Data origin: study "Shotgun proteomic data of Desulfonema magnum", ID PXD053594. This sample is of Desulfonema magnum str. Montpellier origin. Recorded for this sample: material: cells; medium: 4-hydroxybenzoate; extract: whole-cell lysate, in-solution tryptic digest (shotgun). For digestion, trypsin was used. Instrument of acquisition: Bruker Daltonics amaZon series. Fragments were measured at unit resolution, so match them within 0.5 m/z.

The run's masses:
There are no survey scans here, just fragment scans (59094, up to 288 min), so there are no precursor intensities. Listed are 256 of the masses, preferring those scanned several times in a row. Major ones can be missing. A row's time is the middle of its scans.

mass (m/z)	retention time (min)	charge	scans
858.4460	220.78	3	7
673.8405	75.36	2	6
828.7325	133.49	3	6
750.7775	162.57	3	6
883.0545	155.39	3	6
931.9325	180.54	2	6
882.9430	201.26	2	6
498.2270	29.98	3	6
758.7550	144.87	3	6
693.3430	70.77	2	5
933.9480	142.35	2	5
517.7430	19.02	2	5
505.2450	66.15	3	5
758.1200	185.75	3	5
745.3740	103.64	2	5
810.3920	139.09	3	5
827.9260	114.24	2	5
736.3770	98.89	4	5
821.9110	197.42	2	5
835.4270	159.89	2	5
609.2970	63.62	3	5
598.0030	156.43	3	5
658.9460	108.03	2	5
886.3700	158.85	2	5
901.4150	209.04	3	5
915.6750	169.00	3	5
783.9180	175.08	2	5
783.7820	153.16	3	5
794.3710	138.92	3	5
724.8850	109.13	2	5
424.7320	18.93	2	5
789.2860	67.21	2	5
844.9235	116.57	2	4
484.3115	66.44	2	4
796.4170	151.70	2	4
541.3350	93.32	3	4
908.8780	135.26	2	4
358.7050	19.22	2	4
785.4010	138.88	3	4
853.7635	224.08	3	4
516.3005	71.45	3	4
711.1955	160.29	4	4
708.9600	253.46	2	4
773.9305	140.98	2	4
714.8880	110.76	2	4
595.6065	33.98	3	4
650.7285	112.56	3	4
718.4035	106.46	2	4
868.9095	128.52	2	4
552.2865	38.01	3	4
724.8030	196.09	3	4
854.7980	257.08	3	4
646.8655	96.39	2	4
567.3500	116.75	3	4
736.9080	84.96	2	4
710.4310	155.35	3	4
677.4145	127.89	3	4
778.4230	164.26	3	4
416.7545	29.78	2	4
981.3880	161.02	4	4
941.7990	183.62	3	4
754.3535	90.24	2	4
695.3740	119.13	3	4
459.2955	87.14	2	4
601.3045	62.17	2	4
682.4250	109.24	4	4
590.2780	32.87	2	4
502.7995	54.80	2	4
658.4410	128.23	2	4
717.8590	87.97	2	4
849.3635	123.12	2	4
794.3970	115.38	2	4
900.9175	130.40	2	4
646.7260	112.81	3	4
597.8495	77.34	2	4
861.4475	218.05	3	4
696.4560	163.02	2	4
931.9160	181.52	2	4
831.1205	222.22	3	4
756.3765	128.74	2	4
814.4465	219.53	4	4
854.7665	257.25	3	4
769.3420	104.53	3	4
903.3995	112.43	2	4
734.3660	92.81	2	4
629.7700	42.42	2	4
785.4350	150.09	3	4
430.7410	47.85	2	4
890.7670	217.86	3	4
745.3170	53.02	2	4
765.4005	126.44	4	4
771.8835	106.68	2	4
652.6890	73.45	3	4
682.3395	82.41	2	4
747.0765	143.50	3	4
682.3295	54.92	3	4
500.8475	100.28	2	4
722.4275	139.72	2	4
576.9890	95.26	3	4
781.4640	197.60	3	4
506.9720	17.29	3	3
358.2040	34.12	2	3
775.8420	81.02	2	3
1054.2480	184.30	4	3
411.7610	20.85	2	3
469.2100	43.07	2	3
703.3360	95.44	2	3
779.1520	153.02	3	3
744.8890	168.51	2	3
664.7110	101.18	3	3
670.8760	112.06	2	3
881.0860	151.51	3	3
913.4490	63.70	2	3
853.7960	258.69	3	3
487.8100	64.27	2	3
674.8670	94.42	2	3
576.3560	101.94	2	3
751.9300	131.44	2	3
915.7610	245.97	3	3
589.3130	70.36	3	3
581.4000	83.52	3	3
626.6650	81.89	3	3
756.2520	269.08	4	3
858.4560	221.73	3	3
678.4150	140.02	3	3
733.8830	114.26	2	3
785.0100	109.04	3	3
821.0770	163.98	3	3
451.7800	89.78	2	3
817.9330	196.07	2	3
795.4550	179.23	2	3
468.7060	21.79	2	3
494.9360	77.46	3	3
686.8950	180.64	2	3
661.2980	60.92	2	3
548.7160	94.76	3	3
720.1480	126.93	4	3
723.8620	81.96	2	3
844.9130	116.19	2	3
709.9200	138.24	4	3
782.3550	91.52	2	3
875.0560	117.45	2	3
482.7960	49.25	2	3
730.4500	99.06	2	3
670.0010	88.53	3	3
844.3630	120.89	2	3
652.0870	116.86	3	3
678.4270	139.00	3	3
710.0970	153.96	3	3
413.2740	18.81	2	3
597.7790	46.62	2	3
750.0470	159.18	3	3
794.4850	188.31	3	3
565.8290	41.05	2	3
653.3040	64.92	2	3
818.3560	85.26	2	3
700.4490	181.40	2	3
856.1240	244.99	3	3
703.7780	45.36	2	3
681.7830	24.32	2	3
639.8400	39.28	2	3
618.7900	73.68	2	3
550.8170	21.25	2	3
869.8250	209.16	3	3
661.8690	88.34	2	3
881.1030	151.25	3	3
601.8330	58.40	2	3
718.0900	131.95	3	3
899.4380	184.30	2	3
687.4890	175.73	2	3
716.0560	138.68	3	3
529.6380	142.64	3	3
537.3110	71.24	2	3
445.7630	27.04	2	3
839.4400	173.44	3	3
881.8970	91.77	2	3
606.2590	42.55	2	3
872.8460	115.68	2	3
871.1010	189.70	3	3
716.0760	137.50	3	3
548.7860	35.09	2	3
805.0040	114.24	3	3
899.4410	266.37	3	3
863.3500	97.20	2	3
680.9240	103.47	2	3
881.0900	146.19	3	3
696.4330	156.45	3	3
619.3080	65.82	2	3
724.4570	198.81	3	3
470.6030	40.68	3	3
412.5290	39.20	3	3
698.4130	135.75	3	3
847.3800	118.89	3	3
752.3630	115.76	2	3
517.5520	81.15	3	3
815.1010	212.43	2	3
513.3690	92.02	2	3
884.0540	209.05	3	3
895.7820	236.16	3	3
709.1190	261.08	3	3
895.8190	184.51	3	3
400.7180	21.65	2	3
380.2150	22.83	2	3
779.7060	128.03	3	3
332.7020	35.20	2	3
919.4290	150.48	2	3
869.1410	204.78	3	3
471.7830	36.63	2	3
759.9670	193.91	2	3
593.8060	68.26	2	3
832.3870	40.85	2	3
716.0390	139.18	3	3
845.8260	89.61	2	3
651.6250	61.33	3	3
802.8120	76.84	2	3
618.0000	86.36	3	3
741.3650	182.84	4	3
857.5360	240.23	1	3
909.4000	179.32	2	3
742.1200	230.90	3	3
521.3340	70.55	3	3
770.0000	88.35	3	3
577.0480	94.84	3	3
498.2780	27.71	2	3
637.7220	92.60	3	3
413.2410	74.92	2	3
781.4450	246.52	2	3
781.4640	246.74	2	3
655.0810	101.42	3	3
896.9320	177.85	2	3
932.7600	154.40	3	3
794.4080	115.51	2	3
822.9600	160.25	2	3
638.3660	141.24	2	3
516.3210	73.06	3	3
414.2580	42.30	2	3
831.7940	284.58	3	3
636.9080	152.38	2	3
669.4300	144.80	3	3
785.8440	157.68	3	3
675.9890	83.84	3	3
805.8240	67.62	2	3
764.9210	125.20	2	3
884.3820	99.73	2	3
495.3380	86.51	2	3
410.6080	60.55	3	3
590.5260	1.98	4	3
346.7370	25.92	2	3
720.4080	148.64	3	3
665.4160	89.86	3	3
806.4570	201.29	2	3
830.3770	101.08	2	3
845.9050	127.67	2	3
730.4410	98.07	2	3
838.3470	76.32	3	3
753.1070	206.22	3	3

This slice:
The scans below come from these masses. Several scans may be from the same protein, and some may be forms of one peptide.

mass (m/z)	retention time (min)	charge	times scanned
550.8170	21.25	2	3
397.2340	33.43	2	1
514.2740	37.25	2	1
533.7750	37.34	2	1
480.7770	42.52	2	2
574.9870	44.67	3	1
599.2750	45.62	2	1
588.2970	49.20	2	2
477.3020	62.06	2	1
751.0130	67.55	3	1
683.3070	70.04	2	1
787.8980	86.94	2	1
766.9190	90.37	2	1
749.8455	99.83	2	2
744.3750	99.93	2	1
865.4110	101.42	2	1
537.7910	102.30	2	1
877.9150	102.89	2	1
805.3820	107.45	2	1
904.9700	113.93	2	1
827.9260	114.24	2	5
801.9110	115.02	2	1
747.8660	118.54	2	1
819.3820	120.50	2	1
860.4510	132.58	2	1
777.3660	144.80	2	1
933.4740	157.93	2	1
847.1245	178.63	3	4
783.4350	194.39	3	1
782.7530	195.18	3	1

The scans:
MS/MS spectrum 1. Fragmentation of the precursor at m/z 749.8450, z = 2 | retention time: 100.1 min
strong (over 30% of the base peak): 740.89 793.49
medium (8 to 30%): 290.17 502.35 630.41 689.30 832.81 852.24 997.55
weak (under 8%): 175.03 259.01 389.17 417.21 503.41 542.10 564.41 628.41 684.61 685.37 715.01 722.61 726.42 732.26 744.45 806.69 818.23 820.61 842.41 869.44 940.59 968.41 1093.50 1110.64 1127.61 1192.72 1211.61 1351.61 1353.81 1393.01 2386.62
Labelled peaks: y2 +DR at 290.17 | y3 +V at 389.17 | y4 +I at 502.35 | y5 +Q at 630.41 | y6 +Y at 793.49 | y7 +F at 940.59 | y8 +G at 997.55 | y10²⁺ +EE at 628.41 | b7 at 869.44 | b9 +QI at 1110.64 | y11-NH3 at 1353.81 | b5-NH3 at 542.10 | b6-NH3 at 689.30 | b7-NH3 at 852.24 | b9-NH3 at 1093.50 | b10-NH3 at 1192.72 | p-H2O²⁺ at 740.89 | y4 13C at 503.41
Match: QDEEGFYQIVDR - very high

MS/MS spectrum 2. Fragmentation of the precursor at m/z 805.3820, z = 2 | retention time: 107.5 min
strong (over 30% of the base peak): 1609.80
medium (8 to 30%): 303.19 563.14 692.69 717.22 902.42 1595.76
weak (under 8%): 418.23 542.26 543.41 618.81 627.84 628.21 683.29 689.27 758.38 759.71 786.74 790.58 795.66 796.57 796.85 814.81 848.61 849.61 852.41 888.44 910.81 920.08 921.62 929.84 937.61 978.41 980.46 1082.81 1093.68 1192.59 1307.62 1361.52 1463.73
Labelled peaks: y2 +RK at 303.19 | y3 +D at 418.23 | y6 +QIV at 758.38 | y7 +Y at 921.62 | y9²⁺ +GF at 563.14 | y10²⁺ +E at 627.84 | y11²⁺ +E at 692.69 | b5 at 542.26 | b6 +F at 689.27 | b7 +Y at 852.41 | b8 +Q at 980.46 | b9 +I at 1093.68 | b10 +V at 1192.59 | b11 +D at 1307.62 | b12 +R at 1463.73 | p-H2O²⁺ at 796.57
Match: (pyro)-QDEEGFYQIVDRK - very high

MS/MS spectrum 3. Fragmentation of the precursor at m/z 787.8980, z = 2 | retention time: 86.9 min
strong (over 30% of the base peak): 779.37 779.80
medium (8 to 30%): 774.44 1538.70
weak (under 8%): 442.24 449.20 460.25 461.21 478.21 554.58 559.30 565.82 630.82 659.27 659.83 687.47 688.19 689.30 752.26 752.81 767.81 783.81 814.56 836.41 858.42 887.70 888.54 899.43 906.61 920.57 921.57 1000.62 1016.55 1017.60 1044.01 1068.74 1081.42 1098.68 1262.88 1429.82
Labelled peaks: y6 at 687.47 | y7 +S at 774.44 | y9 +EI at 1016.55 | b5 at 460.25 | b9 at 888.54 | y10-NH3 at 1098.68 | b5-H2O at 442.24 | p-H2O²⁺ at 779.37 | p-NH3²⁺ at 779.80 | b5 13C at 461.21
Match: APGSFVEISPQDAEK - very high

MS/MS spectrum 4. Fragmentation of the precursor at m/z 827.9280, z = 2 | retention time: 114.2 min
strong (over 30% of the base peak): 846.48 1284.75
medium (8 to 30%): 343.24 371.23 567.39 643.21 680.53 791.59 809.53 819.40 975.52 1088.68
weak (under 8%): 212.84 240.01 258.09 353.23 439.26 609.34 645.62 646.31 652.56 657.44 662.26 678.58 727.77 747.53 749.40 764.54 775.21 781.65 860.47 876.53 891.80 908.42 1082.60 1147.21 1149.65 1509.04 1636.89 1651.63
Labelled peaks: y6 at 662.26 | y7 +S at 749.40 | y8 +P at 846.48 | y9 +E at 975.52 | y10 +L at 1088.68 | y12 +PV at 1284.75 | y12²⁺ at 643.21 | b3 +LSG at 258.09 | b4 +L at 371.23 | b6 +PV at 567.39 | b7 +L at 680.53 | b8 +E at 809.53 | b4-H2O at 353.23 | b8-H2O at 791.59 | a4 at 343.24 | a7 at 652.56 | a8 at 781.65
Match: LSGLPVLEPSSVEEAK - very high

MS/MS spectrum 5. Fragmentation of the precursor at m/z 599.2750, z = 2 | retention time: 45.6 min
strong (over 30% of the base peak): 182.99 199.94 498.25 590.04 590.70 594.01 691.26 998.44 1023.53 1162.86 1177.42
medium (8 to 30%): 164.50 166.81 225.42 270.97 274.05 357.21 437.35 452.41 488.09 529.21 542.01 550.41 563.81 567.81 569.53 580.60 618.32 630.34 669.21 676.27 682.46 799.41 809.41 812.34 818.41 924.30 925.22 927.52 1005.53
Labelled peaks: y2 +VR at 274.05 | y3 +Y at 437.35 | y6 +EDM at 812.34 | y7 +D at 927.52 | y8 +A at 998.44 | y9²⁺ +Q at 563.81 | b2 +AQ at 199.94 | b3 +A at 270.97 | b6 +DED at 630.34 | b8 +MY at 924.30 | b9 +V at 1023.53 | y4-H2O at 550.41 | b2-NH3 at 182.99 | b5-NH3 at 498.25 | b9-H2O at 1005.53 | p-H2O²⁺ at 590.04
Match: AQADEDMYVR - very high

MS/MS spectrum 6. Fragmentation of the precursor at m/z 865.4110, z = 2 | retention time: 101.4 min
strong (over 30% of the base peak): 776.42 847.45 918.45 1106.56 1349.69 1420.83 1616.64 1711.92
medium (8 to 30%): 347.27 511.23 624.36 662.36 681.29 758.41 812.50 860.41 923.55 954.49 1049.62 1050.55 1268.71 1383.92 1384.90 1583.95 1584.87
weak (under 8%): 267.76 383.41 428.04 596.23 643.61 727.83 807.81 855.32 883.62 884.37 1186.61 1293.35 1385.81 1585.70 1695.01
Labelled peaks: y3 +AEK at 347.27 | y6 +AED at 662.36 | y7 +N at 776.42 | y8 +A at 847.45 | y9 +A at 918.45 | y10 +M at 1049.62 | y11 +G at 1106.56 | y13 +GW at 1349.69 | y14 +A at 1420.83 | y16 +PV at 1616.64 | b6 at 624.36 | b7 +G at 681.29 | b8 +M at 812.50 | b9 +A at 883.62 | b10 +A at 954.49 | b13 +NAE at 1268.71 | b16 +DAE at 1583.95 | y7-H2O at 758.41 | y10 13C at 1050.55 | b16 13C at 1584.87
Match: IPVAGWGMAANAEDAEK - very high

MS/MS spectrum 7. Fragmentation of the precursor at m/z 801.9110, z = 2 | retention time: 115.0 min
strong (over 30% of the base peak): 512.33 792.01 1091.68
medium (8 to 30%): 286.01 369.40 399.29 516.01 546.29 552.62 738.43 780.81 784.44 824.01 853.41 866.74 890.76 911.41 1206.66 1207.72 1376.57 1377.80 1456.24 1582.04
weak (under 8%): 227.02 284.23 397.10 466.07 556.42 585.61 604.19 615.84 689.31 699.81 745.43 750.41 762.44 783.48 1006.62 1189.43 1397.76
Labelled peaks: y8 at 866.74 | y11 +PGA at 1091.68 | y11²⁺ at 546.29 | y12 +D at 1206.66 | y12²⁺ at 604.19 | y14 +GI at 1376.57 | y14²⁺ at 689.31 | y15²⁺ +I at 745.43 | b2 +II at 227.02 | b3 +G at 284.23 | b4 +I at 397.10 | b5 +D at 512.33 | y12-NH3 at 1189.43 | a4 at 369.40 | y12 13C at 1207.72
Match: IIGIDPGAGIMSTTEK - high

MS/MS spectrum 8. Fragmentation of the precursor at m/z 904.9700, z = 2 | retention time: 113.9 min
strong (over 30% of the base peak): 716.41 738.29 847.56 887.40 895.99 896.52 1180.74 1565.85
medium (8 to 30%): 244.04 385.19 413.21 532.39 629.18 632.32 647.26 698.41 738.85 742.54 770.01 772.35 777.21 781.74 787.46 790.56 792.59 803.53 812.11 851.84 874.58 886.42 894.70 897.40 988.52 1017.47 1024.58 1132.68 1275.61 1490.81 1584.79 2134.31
Labelled peaks: y2 +PK at 244.04 | y7 at 716.41 | y8 +S at 803.53 | y11 +IYT at 1180.74 | y12²⁺ +L at 647.26 | y15²⁺ +TWI at 847.56 | b5 at 629.18 | b6 +I at 742.54 | b14 at 1565.85 | y7-H2O at 698.41 | y9-H2O at 886.42 | y12-H2O at 1275.61 | b3-H2O at 385.19 | b7-H2O at 887.40 | b8-H2O at 988.52 | b10-H2O at 1132.68 | p-H2O²⁺ at 895.99
Match: DTWILIYTSGTTGRPK - high

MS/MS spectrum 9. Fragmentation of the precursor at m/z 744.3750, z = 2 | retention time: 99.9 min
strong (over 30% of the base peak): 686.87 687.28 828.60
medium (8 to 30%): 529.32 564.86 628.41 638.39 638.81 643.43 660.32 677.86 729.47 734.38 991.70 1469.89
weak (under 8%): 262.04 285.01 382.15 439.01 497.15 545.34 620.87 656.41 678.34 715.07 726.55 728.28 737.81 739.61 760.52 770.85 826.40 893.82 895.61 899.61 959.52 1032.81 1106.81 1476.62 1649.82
Labelled peaks: y2 +SR at 262.04 | y5 +PAV at 529.32 | y6 +V at 628.41 | y7 +T at 729.47 | y8 +V at 828.60 | y9 +Y at 991.70 | y10²⁺ +H at 564.86 | y11²⁺ +F at 638.39 | y12²⁺ +P at 686.87 | b4 at 497.15 | b5 +Y at 660.32 | b8 +VTV at 959.52 | y12-H2O²⁺ at 677.86
Match: DPFHYVTVPAVSR - very high

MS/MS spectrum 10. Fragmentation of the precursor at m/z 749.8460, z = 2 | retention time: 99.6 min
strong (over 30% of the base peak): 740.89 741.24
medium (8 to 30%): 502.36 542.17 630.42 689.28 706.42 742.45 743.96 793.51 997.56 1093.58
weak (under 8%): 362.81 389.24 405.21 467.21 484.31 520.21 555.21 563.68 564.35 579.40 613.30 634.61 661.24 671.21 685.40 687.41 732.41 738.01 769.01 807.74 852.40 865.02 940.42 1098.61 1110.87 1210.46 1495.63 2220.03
Same precursor as scan 1 and at about the same time. Shared peaks include scan 1's y3, y4, y5, y6, y7 and y8.
Labelled peaks: y3 +VDR at 389.24 | y4 +I at 502.36 | y5 +Q at 630.42 | y6 +Y at 793.51 | y7 +F at 940.42 | y8 +G at 997.56 | b6 at 706.42 | y5-NH3 at 613.30 | b5-NH3 at 542.17 | b6-NH3 at 689.28 | b7-NH3 at 852.40 | b9-NH3 at 1093.58 | p-H2O²⁺ at 740.89
Match: QDEEGFYQIVDR - very high

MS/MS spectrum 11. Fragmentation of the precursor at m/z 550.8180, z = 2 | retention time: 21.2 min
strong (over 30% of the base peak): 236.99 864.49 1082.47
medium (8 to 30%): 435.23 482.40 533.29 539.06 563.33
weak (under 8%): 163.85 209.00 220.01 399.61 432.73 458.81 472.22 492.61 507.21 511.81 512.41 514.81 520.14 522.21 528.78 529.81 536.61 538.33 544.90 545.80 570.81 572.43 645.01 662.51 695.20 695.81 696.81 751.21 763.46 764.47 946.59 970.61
Labelled peaks: y3 +PYR at 435.23 | y4 +K at 563.33 | y5 +V at 662.51 | y7 +TT at 864.49 | y7²⁺ at 432.73 | y8²⁺ +V at 482.40 | b2 +HV at 236.99 | b5 +TTV at 538.33 | y8-NH3 at 946.59
Match: HVTTVKPYR - very high

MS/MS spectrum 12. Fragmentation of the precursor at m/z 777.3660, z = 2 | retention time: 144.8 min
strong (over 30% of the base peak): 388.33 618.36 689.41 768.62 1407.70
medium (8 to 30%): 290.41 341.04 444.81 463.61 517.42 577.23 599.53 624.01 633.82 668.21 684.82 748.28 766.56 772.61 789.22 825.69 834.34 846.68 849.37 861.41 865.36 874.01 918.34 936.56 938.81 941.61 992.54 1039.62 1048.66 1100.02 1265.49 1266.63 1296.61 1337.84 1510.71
Labelled peaks: y4 at 388.33 | y5 +E at 517.42 | y6 +T at 618.36 | y7 +A at 689.41 | y10 +MEV at 1048.66 | y12 +TF at 1296.61 | b7 at 766.56 | b8 +V at 865.36 | b9 +A at 936.56 | b12 +TEV at 1265.49 | b14 +AA at 1407.70 | b4-H2O at 341.04 | b7-H2O at 748.28 | b9-H2O at 918.34 | p-H2O²⁺ at 768.62
Match: DAATFMEVATEVAAK - very high

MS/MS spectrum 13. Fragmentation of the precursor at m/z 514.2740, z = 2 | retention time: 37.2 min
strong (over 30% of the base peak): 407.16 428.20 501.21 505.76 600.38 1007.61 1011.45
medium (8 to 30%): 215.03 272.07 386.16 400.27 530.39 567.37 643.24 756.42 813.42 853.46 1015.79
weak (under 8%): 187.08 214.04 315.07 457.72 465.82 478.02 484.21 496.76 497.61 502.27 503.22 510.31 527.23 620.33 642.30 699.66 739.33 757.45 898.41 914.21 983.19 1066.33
Labelled peaks: y2 +PR at 272.07 | y3 +N at 386.16 | y4 +D at 501.21 | y5 +V at 600.38 | y7 +NV at 813.42 | y7²⁺ at 407.16 | y8²⁺ +T at 457.72 | b2 +IT at 215.03 | b4 +NV at 428.20 | b5 +V at 527.23 | b6 +D at 642.30 | b7 +N at 756.42 | b8 +P at 853.46 | y4-NH3 at 484.21 | b5-NH3 at 510.31 | b7-NH3 at 739.33 | a2 at 187.08 | a4 at 400.27 | y4 13C at 502.27
Match: ITNVVDNPR - very high

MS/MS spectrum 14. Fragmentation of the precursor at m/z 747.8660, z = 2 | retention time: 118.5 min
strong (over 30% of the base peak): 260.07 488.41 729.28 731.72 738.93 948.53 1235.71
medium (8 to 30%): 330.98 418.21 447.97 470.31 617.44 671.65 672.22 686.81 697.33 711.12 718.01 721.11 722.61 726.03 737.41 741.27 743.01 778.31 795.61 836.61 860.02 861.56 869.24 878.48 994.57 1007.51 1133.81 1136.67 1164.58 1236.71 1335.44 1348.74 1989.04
Labelled peaks: y4 at 488.41 | y5 +E at 617.44 | y7 +LM at 861.56 | y8 +S at 948.53 | y10 +SE at 1164.58 | y11 +A at 1235.71 | b2 +VC(cam) at 260.07 | b4 +AS at 418.21 | b8 at 878.48 | b9 +E at 1007.51 | b10 +E at 1136.67 | b12 +VL at 1348.74 | y4-H2O at 470.31 | p-H2O²⁺ at 738.93 | y11 13C at 1236.71
Match: VC(cam)ASESLMEEVLK - very high

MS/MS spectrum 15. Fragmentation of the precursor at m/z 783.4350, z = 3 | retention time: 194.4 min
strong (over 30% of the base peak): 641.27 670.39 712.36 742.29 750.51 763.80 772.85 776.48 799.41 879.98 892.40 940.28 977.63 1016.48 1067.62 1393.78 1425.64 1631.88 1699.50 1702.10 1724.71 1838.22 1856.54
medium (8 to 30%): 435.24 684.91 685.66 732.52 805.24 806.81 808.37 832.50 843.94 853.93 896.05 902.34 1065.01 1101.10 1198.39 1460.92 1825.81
Labelled peaks: y6 at 750.51 | y9 +GGI at 977.63 | b11 at 1198.39 | b13²⁺ +GL at 684.91 | b15²⁺ +GG at 742.29 | b17²⁺ +IY at 879.98 | y6-H2O at 732.52 | b9-H2O or y8-H2O at 902.34 | b14 or y13 at 1425.64 | p-H2O³⁺ at 776.48
Match: AEEGLGHLIMFGLGGIYVEVLK at M+3 - high

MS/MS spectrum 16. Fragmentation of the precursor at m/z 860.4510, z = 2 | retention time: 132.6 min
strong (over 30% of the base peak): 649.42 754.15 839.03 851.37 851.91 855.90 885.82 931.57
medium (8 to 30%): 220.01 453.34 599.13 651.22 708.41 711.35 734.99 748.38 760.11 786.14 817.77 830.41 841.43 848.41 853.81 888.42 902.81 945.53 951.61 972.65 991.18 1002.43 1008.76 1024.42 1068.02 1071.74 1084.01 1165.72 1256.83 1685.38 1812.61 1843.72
Labelled peaks: y6 at 649.42 | y7 +V at 748.38 | y9 +FI at 1008.76 | b9 at 972.65 | b10 +V at 1071.74 | b5-NH3 at 453.34 | p-H2O²⁺ at 851.37
Match: LVGAEIEFIVNDSDAK - high

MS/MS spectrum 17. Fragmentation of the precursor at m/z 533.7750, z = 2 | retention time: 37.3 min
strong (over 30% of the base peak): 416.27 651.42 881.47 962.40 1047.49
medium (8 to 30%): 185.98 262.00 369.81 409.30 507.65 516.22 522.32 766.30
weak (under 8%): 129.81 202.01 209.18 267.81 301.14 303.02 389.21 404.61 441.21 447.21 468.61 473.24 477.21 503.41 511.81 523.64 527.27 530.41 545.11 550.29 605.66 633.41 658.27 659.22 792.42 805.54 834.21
Labelled peaks: y3 +FSR at 409.30 | y4 +L at 522.32 | y5 +E at 651.42 | y6 +D at 766.30 | y7 +D at 881.47 | y7²⁺ at 441.21 | b2 +GK at 185.98 | b3 +D at 301.14 | b4 +D at 416.27 | b5 +E at 545.11 | b6 +L at 658.27 | b7 +F at 805.54 | y5-H2O at 633.41 | b5-H2O at 527.27 | y2 or y4²⁺ at 262.00
Match: GKDDELFSR - very high

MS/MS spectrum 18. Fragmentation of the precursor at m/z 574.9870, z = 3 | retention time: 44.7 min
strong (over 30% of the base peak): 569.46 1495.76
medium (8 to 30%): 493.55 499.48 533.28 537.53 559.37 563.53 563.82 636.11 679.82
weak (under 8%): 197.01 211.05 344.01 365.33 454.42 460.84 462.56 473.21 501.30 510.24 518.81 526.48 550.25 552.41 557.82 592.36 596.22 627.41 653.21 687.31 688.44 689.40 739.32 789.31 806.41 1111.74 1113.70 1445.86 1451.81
Labelled peaks: y4 at 501.30 | y6 +GE at 687.31 | y10²⁺ at 550.25 | y12²⁺ +TA at 636.11 | y13²⁺ +S at 679.82 | y14 +H at 1495.76 | y14³⁺ at 499.48 | y15³⁺ +N at 537.53 | b3 +INH at 365.33 | b9²⁺ at 462.56 | b10²⁺ +L at 518.81 | b14 at 1451.81 | y12-H2O²⁺ at 627.41 | b2-NH3 at 211.05 | a6 at 596.22
Match: INHSTAVVTLGETKPR - very high

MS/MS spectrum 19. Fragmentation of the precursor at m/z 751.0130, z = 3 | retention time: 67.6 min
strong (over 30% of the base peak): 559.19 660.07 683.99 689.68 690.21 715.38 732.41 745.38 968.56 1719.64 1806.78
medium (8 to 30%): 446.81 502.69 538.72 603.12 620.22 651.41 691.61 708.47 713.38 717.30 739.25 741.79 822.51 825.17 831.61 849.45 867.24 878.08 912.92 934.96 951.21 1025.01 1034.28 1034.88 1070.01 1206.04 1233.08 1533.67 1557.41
Labelled peaks: y9 at 867.24 | y10²⁺ +H at 502.69 | y11²⁺ +I at 559.19 | y13²⁺ +SD at 660.07 | y14²⁺ +I at 717.30 | y15 +T at 1533.67 | y16²⁺ +D at 825.17 | y17 +A at 1719.64 | y18 +S at 1806.78 | y19²⁺ +E at 968.56 | y20²⁺ +M at 1034.28 | y20³⁺ at 689.68 | y21³⁺ +A at 713.38 | b19²⁺ at 934.96 | y9-H2O at 849.45 | y13-H2O²⁺ at 651.41 | y20-H2O²⁺ at 1025.01 | b6 or y18³⁺ at 603.12 | p-H2O³⁺ at 745.38
Match: LAMESADTISDIHGGGSPEAHR - very high

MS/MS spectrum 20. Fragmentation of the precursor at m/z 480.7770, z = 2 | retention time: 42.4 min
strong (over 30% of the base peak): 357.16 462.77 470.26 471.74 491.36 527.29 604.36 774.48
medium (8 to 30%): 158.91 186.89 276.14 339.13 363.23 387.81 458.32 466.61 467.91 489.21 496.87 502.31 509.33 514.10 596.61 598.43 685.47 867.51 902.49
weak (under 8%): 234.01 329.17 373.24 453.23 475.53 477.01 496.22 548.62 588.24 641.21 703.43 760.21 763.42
Labelled peaks: y2 +TR at 276.14 | y3 +S at 363.23 | y5 +GA at 491.36 | y6 +I at 604.36 | y7 +V at 703.43 | y8 +A at 774.48 | y8²⁺ at 387.81 | b2 +SV at 186.89 | b4 +AV at 357.16 | b5 +I at 470.26 | b6 +G at 527.29 | b7 +A at 598.43 | b8 +S at 685.47 | b4-H2O at 339.13 | b6-H2O at 509.33 | a4 at 329.17 | p-H2O²⁺ at 471.74
Match: SVAVIGASTR - very high

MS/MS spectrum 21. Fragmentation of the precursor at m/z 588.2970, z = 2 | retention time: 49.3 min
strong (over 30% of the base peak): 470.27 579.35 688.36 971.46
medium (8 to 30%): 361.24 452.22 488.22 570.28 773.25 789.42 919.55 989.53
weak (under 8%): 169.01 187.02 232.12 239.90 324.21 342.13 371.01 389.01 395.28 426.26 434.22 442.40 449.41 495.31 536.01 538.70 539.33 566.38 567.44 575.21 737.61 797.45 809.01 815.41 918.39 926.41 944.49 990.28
Labelled peaks: y2 +GR at 232.12 | y3 +E at 361.24 | y6 +PMV at 688.36 | y7 +T at 789.42 | y7²⁺ at 395.28 | y8 +E at 918.39 | y9 +A at 989.53 | y9²⁺ at 495.31 | y10²⁺ +S at 538.70 | b2 +VS at 187.02 | b5 +AET at 488.22 | b8 +PMV at 815.41 | b9 +E at 944.49 | y9-H2O at 971.46 | b2-H2O at 169.01 | b5-H2O at 470.27 | b6-H2O at 567.44 | b8-H2O at 797.45 | b9-H2O at 926.41 | p-H2O²⁺ at 579.35
Match: VSAETPMVEGR - very high

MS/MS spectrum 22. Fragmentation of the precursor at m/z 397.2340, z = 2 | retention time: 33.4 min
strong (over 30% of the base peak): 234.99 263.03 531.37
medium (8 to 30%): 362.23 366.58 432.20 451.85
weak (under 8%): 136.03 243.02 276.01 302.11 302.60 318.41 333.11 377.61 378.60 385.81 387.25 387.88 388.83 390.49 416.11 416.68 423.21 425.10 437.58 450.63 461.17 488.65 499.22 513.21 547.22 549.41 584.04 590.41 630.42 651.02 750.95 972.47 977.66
Labelled peaks: y2 +EK at 276.01 | y3 +G at 333.11 | y4 +V at 432.20 | y5 +V at 531.37 | y6 +V at 630.42 | b2 +YV at 263.03 | b3 +V at 362.23 | b4 +V at 461.17 | y5-H2O at 513.21 | a2 at 234.99
Match: YVVVGEK - very high

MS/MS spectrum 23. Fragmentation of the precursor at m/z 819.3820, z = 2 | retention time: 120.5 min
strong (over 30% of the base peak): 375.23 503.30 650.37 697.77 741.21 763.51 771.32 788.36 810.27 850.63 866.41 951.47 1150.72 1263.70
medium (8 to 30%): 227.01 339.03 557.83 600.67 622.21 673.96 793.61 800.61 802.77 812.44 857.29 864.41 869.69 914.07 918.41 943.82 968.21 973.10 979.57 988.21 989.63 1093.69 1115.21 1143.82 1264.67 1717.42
Labelled peaks: y3 +DLK at 375.23 | y4 +Q at 503.30 | y5 +F at 650.37 | y6 +L at 763.51 | y7 +S at 850.63 | y8 +E at 979.57 | y9 +N at 1093.69 | y10 +G at 1150.72 | y11 +I at 1263.70 | y12²⁺ +M at 697.77 | b7 at 788.36 | b2-NH3 at 227.01 | b7-NH3 at 771.32 | b8-H2O at 857.29 | p-H2O²⁺ at 810.27 | y11 13C at 1264.67
Match: NEMIGNESLFQDLK - very high

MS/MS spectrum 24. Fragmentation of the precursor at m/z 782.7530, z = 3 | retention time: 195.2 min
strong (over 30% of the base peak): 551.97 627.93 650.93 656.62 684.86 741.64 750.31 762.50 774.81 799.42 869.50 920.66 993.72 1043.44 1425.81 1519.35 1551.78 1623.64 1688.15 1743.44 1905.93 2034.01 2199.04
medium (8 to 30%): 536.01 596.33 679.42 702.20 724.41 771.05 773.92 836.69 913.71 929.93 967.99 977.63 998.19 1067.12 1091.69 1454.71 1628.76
Labelled peaks: y6 at 750.31 | y8 +GI at 920.66 | y9 +G at 977.63 | b13²⁺ at 684.86 | b15²⁺ +GG at 741.64 | b18²⁺ +IYV at 929.93 | b20²⁺ +EV at 1043.44 | b21 +L at 2199.04 | y13 or b14 at 1425.81
Match: AEEGLGHLIMFGLGGIYVEVLK at M+1 - high

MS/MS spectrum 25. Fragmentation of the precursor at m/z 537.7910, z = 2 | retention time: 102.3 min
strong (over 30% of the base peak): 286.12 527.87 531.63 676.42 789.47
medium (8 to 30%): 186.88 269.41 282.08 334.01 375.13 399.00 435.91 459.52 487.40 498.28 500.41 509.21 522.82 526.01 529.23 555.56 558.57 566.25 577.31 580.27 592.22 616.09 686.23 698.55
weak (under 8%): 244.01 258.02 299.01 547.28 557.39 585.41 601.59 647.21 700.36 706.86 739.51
Labelled peaks: y3 +MPK at 375.13 | y5 +SD at 577.31 | y6 +V at 676.42 | y7 +L at 789.47 | b2 +VW at 286.12 | b4 +LV at 498.28 | b5 +S at 585.41 | b6 +D at 700.36 | a5 at 557.39
Match: VWLVSDMPK - very high

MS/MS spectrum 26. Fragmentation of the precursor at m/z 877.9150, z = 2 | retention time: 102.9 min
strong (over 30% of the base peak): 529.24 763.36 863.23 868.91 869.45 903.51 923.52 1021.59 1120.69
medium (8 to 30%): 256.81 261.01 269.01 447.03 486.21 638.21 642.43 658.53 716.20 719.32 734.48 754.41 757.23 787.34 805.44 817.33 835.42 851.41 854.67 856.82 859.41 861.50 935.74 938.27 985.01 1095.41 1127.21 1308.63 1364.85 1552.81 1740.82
Labelled peaks: y3 +GGK at 261.01 | y5 +HM at 529.24 | y6 +I at 642.43 | y7 +Y at 805.44 | y9 +ES at 1021.59 | y10 +V at 1120.69 | y12 +GM at 1308.63 | y13²⁺ +E at 719.32 | b7 at 734.48 | b8 +E at 863.23 | y7-H2O at 787.34 | b5-H2O at 486.21 | b7-H2O at 716.20 | b10-H2O at 1095.41 | a8 at 835.42 | y8²⁺ or b4 at 447.03 | p-H2O²⁺ at 868.91
Match: VMSEGMVESYIHMGGK - very high

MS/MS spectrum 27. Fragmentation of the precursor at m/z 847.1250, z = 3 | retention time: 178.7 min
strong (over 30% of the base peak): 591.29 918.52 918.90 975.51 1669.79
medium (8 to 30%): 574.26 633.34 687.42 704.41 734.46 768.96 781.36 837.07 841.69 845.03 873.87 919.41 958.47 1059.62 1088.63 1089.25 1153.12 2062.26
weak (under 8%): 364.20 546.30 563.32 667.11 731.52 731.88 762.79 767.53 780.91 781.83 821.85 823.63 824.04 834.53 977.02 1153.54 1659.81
Labelled peaks: y12²⁺ at 667.11 | y13²⁺ +E at 731.52 | y14²⁺ +V at 781.36 | y15²⁺ +Q at 845.03 | y16²⁺ +F at 918.52 | y17²⁺ +I at 975.51 | y18 +I at 2062.26 | y19²⁺ +N at 1088.63 | y20²⁺ +E at 1153.12 | b3 +AYE at 364.20 | b5 +NI at 591.29 | b6 +I at 704.41 | y8-H2O at 958.47 | b5-NH3 at 574.26 | b6-NH3 at 687.42 | b7-NH3 at 834.53 | b15-H2O²⁺ at 824.04 | a5 at 563.32
Match: AYENIIFQVEDGIATITFNRPK - very high

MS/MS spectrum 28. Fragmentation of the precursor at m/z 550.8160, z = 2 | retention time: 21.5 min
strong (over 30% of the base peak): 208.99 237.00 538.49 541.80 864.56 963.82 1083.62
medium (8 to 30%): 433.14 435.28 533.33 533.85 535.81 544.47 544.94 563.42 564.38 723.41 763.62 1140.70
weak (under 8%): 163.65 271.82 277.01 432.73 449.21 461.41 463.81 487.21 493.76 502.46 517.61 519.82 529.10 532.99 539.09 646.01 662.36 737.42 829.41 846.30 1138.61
The same precursor as scan 11 and at about the same time. Recurring here: scan 11's b2, b5, y3, y4, y5, y7 and y7²⁺.
Labelled peaks: y3 +PYR at 435.28 | y4 +K at 563.42 | y5 +V at 662.36 | y7 +TT at 864.56 | y7²⁺ at 433.14 | y8 +V at 963.82 | b2 +HV at 237.00 | b5 +TTV at 538.49 | a2 at 208.99 | y6 or b7 at 763.62 | p-H2O²⁺ at 541.80
Match: HVTTVKPYR - very high

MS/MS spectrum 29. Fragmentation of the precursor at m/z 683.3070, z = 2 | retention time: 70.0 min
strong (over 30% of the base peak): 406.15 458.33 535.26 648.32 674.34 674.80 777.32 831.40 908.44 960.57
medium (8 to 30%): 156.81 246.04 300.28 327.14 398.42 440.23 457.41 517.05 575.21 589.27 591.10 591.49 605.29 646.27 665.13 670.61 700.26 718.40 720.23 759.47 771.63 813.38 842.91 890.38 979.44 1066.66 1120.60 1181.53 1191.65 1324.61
Labelled peaks: y2 +AR at 246.04 | y3 +C(cam) at 406.15 | y4 +E at 535.26 | y5 +I at 648.32 | y6 +E at 777.32 | y7 +M at 908.44 | y8 +A at 979.44 | y9 +S at 1066.66 | y10 +D at 1181.53 | y10²⁺ at 591.49 | b3 +LAD at 300.28 | b5 +SA at 458.33 | b6 +M at 589.27 | b7 +E at 718.40 | b8 +I at 831.40 | b9 +E at 960.57 | b10 +C(cam) at 1120.60 | b11 +A at 1191.65 | y6-H2O at 759.47 | y7-H2O at 890.38 | b5-H2O at 440.23 | b7-H2O at 700.26 | b8-H2O at 813.38 | p-H2O²⁺ at 674.34
Match: LADSAMEIEC(cam)AR - very high

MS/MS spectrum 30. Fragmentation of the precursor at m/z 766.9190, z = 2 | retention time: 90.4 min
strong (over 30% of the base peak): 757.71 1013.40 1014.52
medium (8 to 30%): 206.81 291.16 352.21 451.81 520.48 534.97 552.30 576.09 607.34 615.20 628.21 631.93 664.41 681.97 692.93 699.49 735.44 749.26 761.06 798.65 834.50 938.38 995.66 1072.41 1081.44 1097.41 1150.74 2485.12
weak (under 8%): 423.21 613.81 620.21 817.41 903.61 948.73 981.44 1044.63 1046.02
Labelled peaks: y3 +SGK at 291.16 | y6 +GGF at 552.30 | y7 +F at 699.49 | y8 +V at 798.65 | y10 +SQ at 1013.40 | y11 +H at 1150.74 | y11²⁺ at 576.09 | y13²⁺ +VI at 681.97 | b5 at 520.48 | b6 +S at 607.34 | b7 +Q at 735.44 | b8 +V at 834.50 | b9 +F at 981.44 | y10-H2O at 995.66 | b8-NH3 at 817.41 | p-H2O²⁺ at 757.71
Match: LGVIHSQVFGGFSGK - very high

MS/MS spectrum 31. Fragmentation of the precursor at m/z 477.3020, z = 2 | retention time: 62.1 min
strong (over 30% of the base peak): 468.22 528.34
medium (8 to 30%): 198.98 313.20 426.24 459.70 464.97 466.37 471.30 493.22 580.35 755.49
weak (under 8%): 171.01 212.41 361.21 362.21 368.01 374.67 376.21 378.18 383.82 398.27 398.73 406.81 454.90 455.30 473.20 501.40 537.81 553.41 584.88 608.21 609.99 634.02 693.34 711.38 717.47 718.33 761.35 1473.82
Labelled peaks: y4 at 471.30 | y5 +G at 528.34 | y7 +NL at 755.49 | y7²⁺ at 378.18 | b2 +VV at 198.98 | b3 +N at 313.20 | b4 +L at 426.24 | b6 +GP at 580.35 | b5-NH3 at 466.37 | a2 at 171.01 | a4 at 398.27 | a5 at 455.30 | p-H2O²⁺ at 468.22
Match: VVNLGPNLK - very high

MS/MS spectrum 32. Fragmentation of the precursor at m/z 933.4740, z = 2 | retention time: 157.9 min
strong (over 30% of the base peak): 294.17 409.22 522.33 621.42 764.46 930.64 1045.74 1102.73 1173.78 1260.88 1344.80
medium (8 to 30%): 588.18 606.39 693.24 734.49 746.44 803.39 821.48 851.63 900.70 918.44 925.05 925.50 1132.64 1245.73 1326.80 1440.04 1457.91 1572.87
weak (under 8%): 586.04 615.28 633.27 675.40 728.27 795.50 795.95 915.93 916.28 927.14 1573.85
Labelled peaks: -
Match: unknown

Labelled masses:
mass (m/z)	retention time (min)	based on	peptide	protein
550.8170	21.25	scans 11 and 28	HVTTVKPYR	iorA2
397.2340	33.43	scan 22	YVVVGEK	AMP-dependent synthetase/ligase (A0A975BSC3)
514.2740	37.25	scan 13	ITNVVDNPR	4-hydroxybutyryl-CoA dehydratase (A0A975GQ26)
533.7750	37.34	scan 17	GKDDELFSR	iorA2
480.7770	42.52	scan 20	SVAVIGASTR	CoA-binding domain-containing protein (A0A975GMD4)
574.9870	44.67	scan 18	INHSTAVVTLGETKPR	iorA2
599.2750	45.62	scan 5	AQADEDMYVR	4-hydroxybutyryl-CoA dehydratase (A0A975GQ26)
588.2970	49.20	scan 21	VSAETPMVEGR	acsA1
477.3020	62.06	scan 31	VVNLGPNLK	Glycine betaine/proline betaine transport system, substrate-binding protein (A0A975BK36)
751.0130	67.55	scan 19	LAMESADTISDIHGGGSPEAHR	4-hydroxybutyryl-CoA dehydratase (A0A975GQ26)
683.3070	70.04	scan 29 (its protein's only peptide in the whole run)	LADSAMEIEC(cam)AR	acdA3 (rests on one peptide)
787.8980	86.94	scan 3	APGSFVEISPQDAEK	nitrate reductase (cytochrome) (A0A975BKU2)
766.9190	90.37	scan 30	LGVIHSQVFGGFSGK	acsA1
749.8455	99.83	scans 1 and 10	QDEEGFYQIVDR	AMP-dependent synthetase/ligase (A0A975BSC3)
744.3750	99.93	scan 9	DPFHYVTVPAVSR	iorA2
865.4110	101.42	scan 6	IPVAGWGMAANAEDAEK	CoA-binding domain-containing protein (A0A975GMD4)
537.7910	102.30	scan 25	VWLVSDMPK	acsA1
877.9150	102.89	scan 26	VMSEGMVESYIHMGGK	tsf
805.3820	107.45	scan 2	(pyro)-QDEEGFYQIVDRK	AMP-dependent synthetase/ligase (A0A975BSC3)
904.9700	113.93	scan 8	DTWILIYTSGTTGRPK	AMP-dependent synthetase/ligase (A0A975BSC3)
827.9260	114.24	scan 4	LSGLPVLEPSSVEEAK	iorA2
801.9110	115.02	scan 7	IIGIDPGAGIMSTTEK	Glycine betaine/proline betaine transport system, substrate-binding protein (A0A975BK36)
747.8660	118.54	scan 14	VC(cam)ASESLMEEVLK	crt
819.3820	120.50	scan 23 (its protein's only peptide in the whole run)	NEMIGNESLFQDLK	Patatin-like phospholipase domain-containing protein (A0A975BR20) (rests on one peptide)
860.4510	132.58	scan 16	LVGAEIEFIVNDSDAK	AMP-dependent synthetase/ligase (A0A975BSC3)
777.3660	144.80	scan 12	DAATFMEVATEVAAK	CoA-binding domain-containing protein (A0A975GMD4)
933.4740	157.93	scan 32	no label	-
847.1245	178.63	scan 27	AYENIIFQVEDGIATITFNRPK	crt
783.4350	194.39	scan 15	AEEGLGHLIMFGLGGIYVEVLK at M+3	CoA-binding domain-containing protein (A0A975GMD4)
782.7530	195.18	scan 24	AEEGLGHLIMFGLGGIYVEVLK at M+1	CoA-binding domain-containing protein (A0A975GMD4)

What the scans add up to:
- Scans 1, 2, 8, 10, 16 and 22: 5 peptides of AMP-dependent synthetase/ligase (dnm_067740, A0A975BSC3). These scans cover residues 89-104, 131-137, 164-179 and 399-411 of its 517 residues.
- Scans 4, 9, 11, 17, 18 and 28: 5 peptides of Indolepyruvate oxidoreductase subunit IorA (iorA2, A0A975BQ53). These scans cover residues 135-150, 175-190, 199-211, 322-330 and 512-520 of its 617 residues.
- Scans 5, 13 and 19: 3 peptides of 4-hydroxybutyryl-CoA dehydratase (dnm_056620, A0A975GQ26). These scans cover residues 27-35, 163-172 and 433-454 of its 478 residues.
- Scans 6, 12, 15, 20 and 24: 4 peptides of CoA-binding domain-containing protein (dnm_025880, A0A975GMD4). These scans cover residues 10-19, 221-235, 500-516 and 589-610 of its 692 residues.
- Scans 7 and 31: 2 peptides of Glycine betaine/proline betaine transport system, substrate-binding protein (dnm_029830, A0A975BK36). These scans cover residues 101-109 and 140-155 of its 284 residues.
- Scans 14 and 27: 2 peptides of Short-chain-enoyl-CoA hydratase (crt, A0A975BIL2). These scans cover residues 2-23 and 182-194 of its 263 residues.
- Scans 21, 25 and 30: 3 peptides of Acetate--CoA ligase (acsA1, A0A975BJM0). These scans cover residues 169-183, 243-253 and 628-636 of its 677 residues.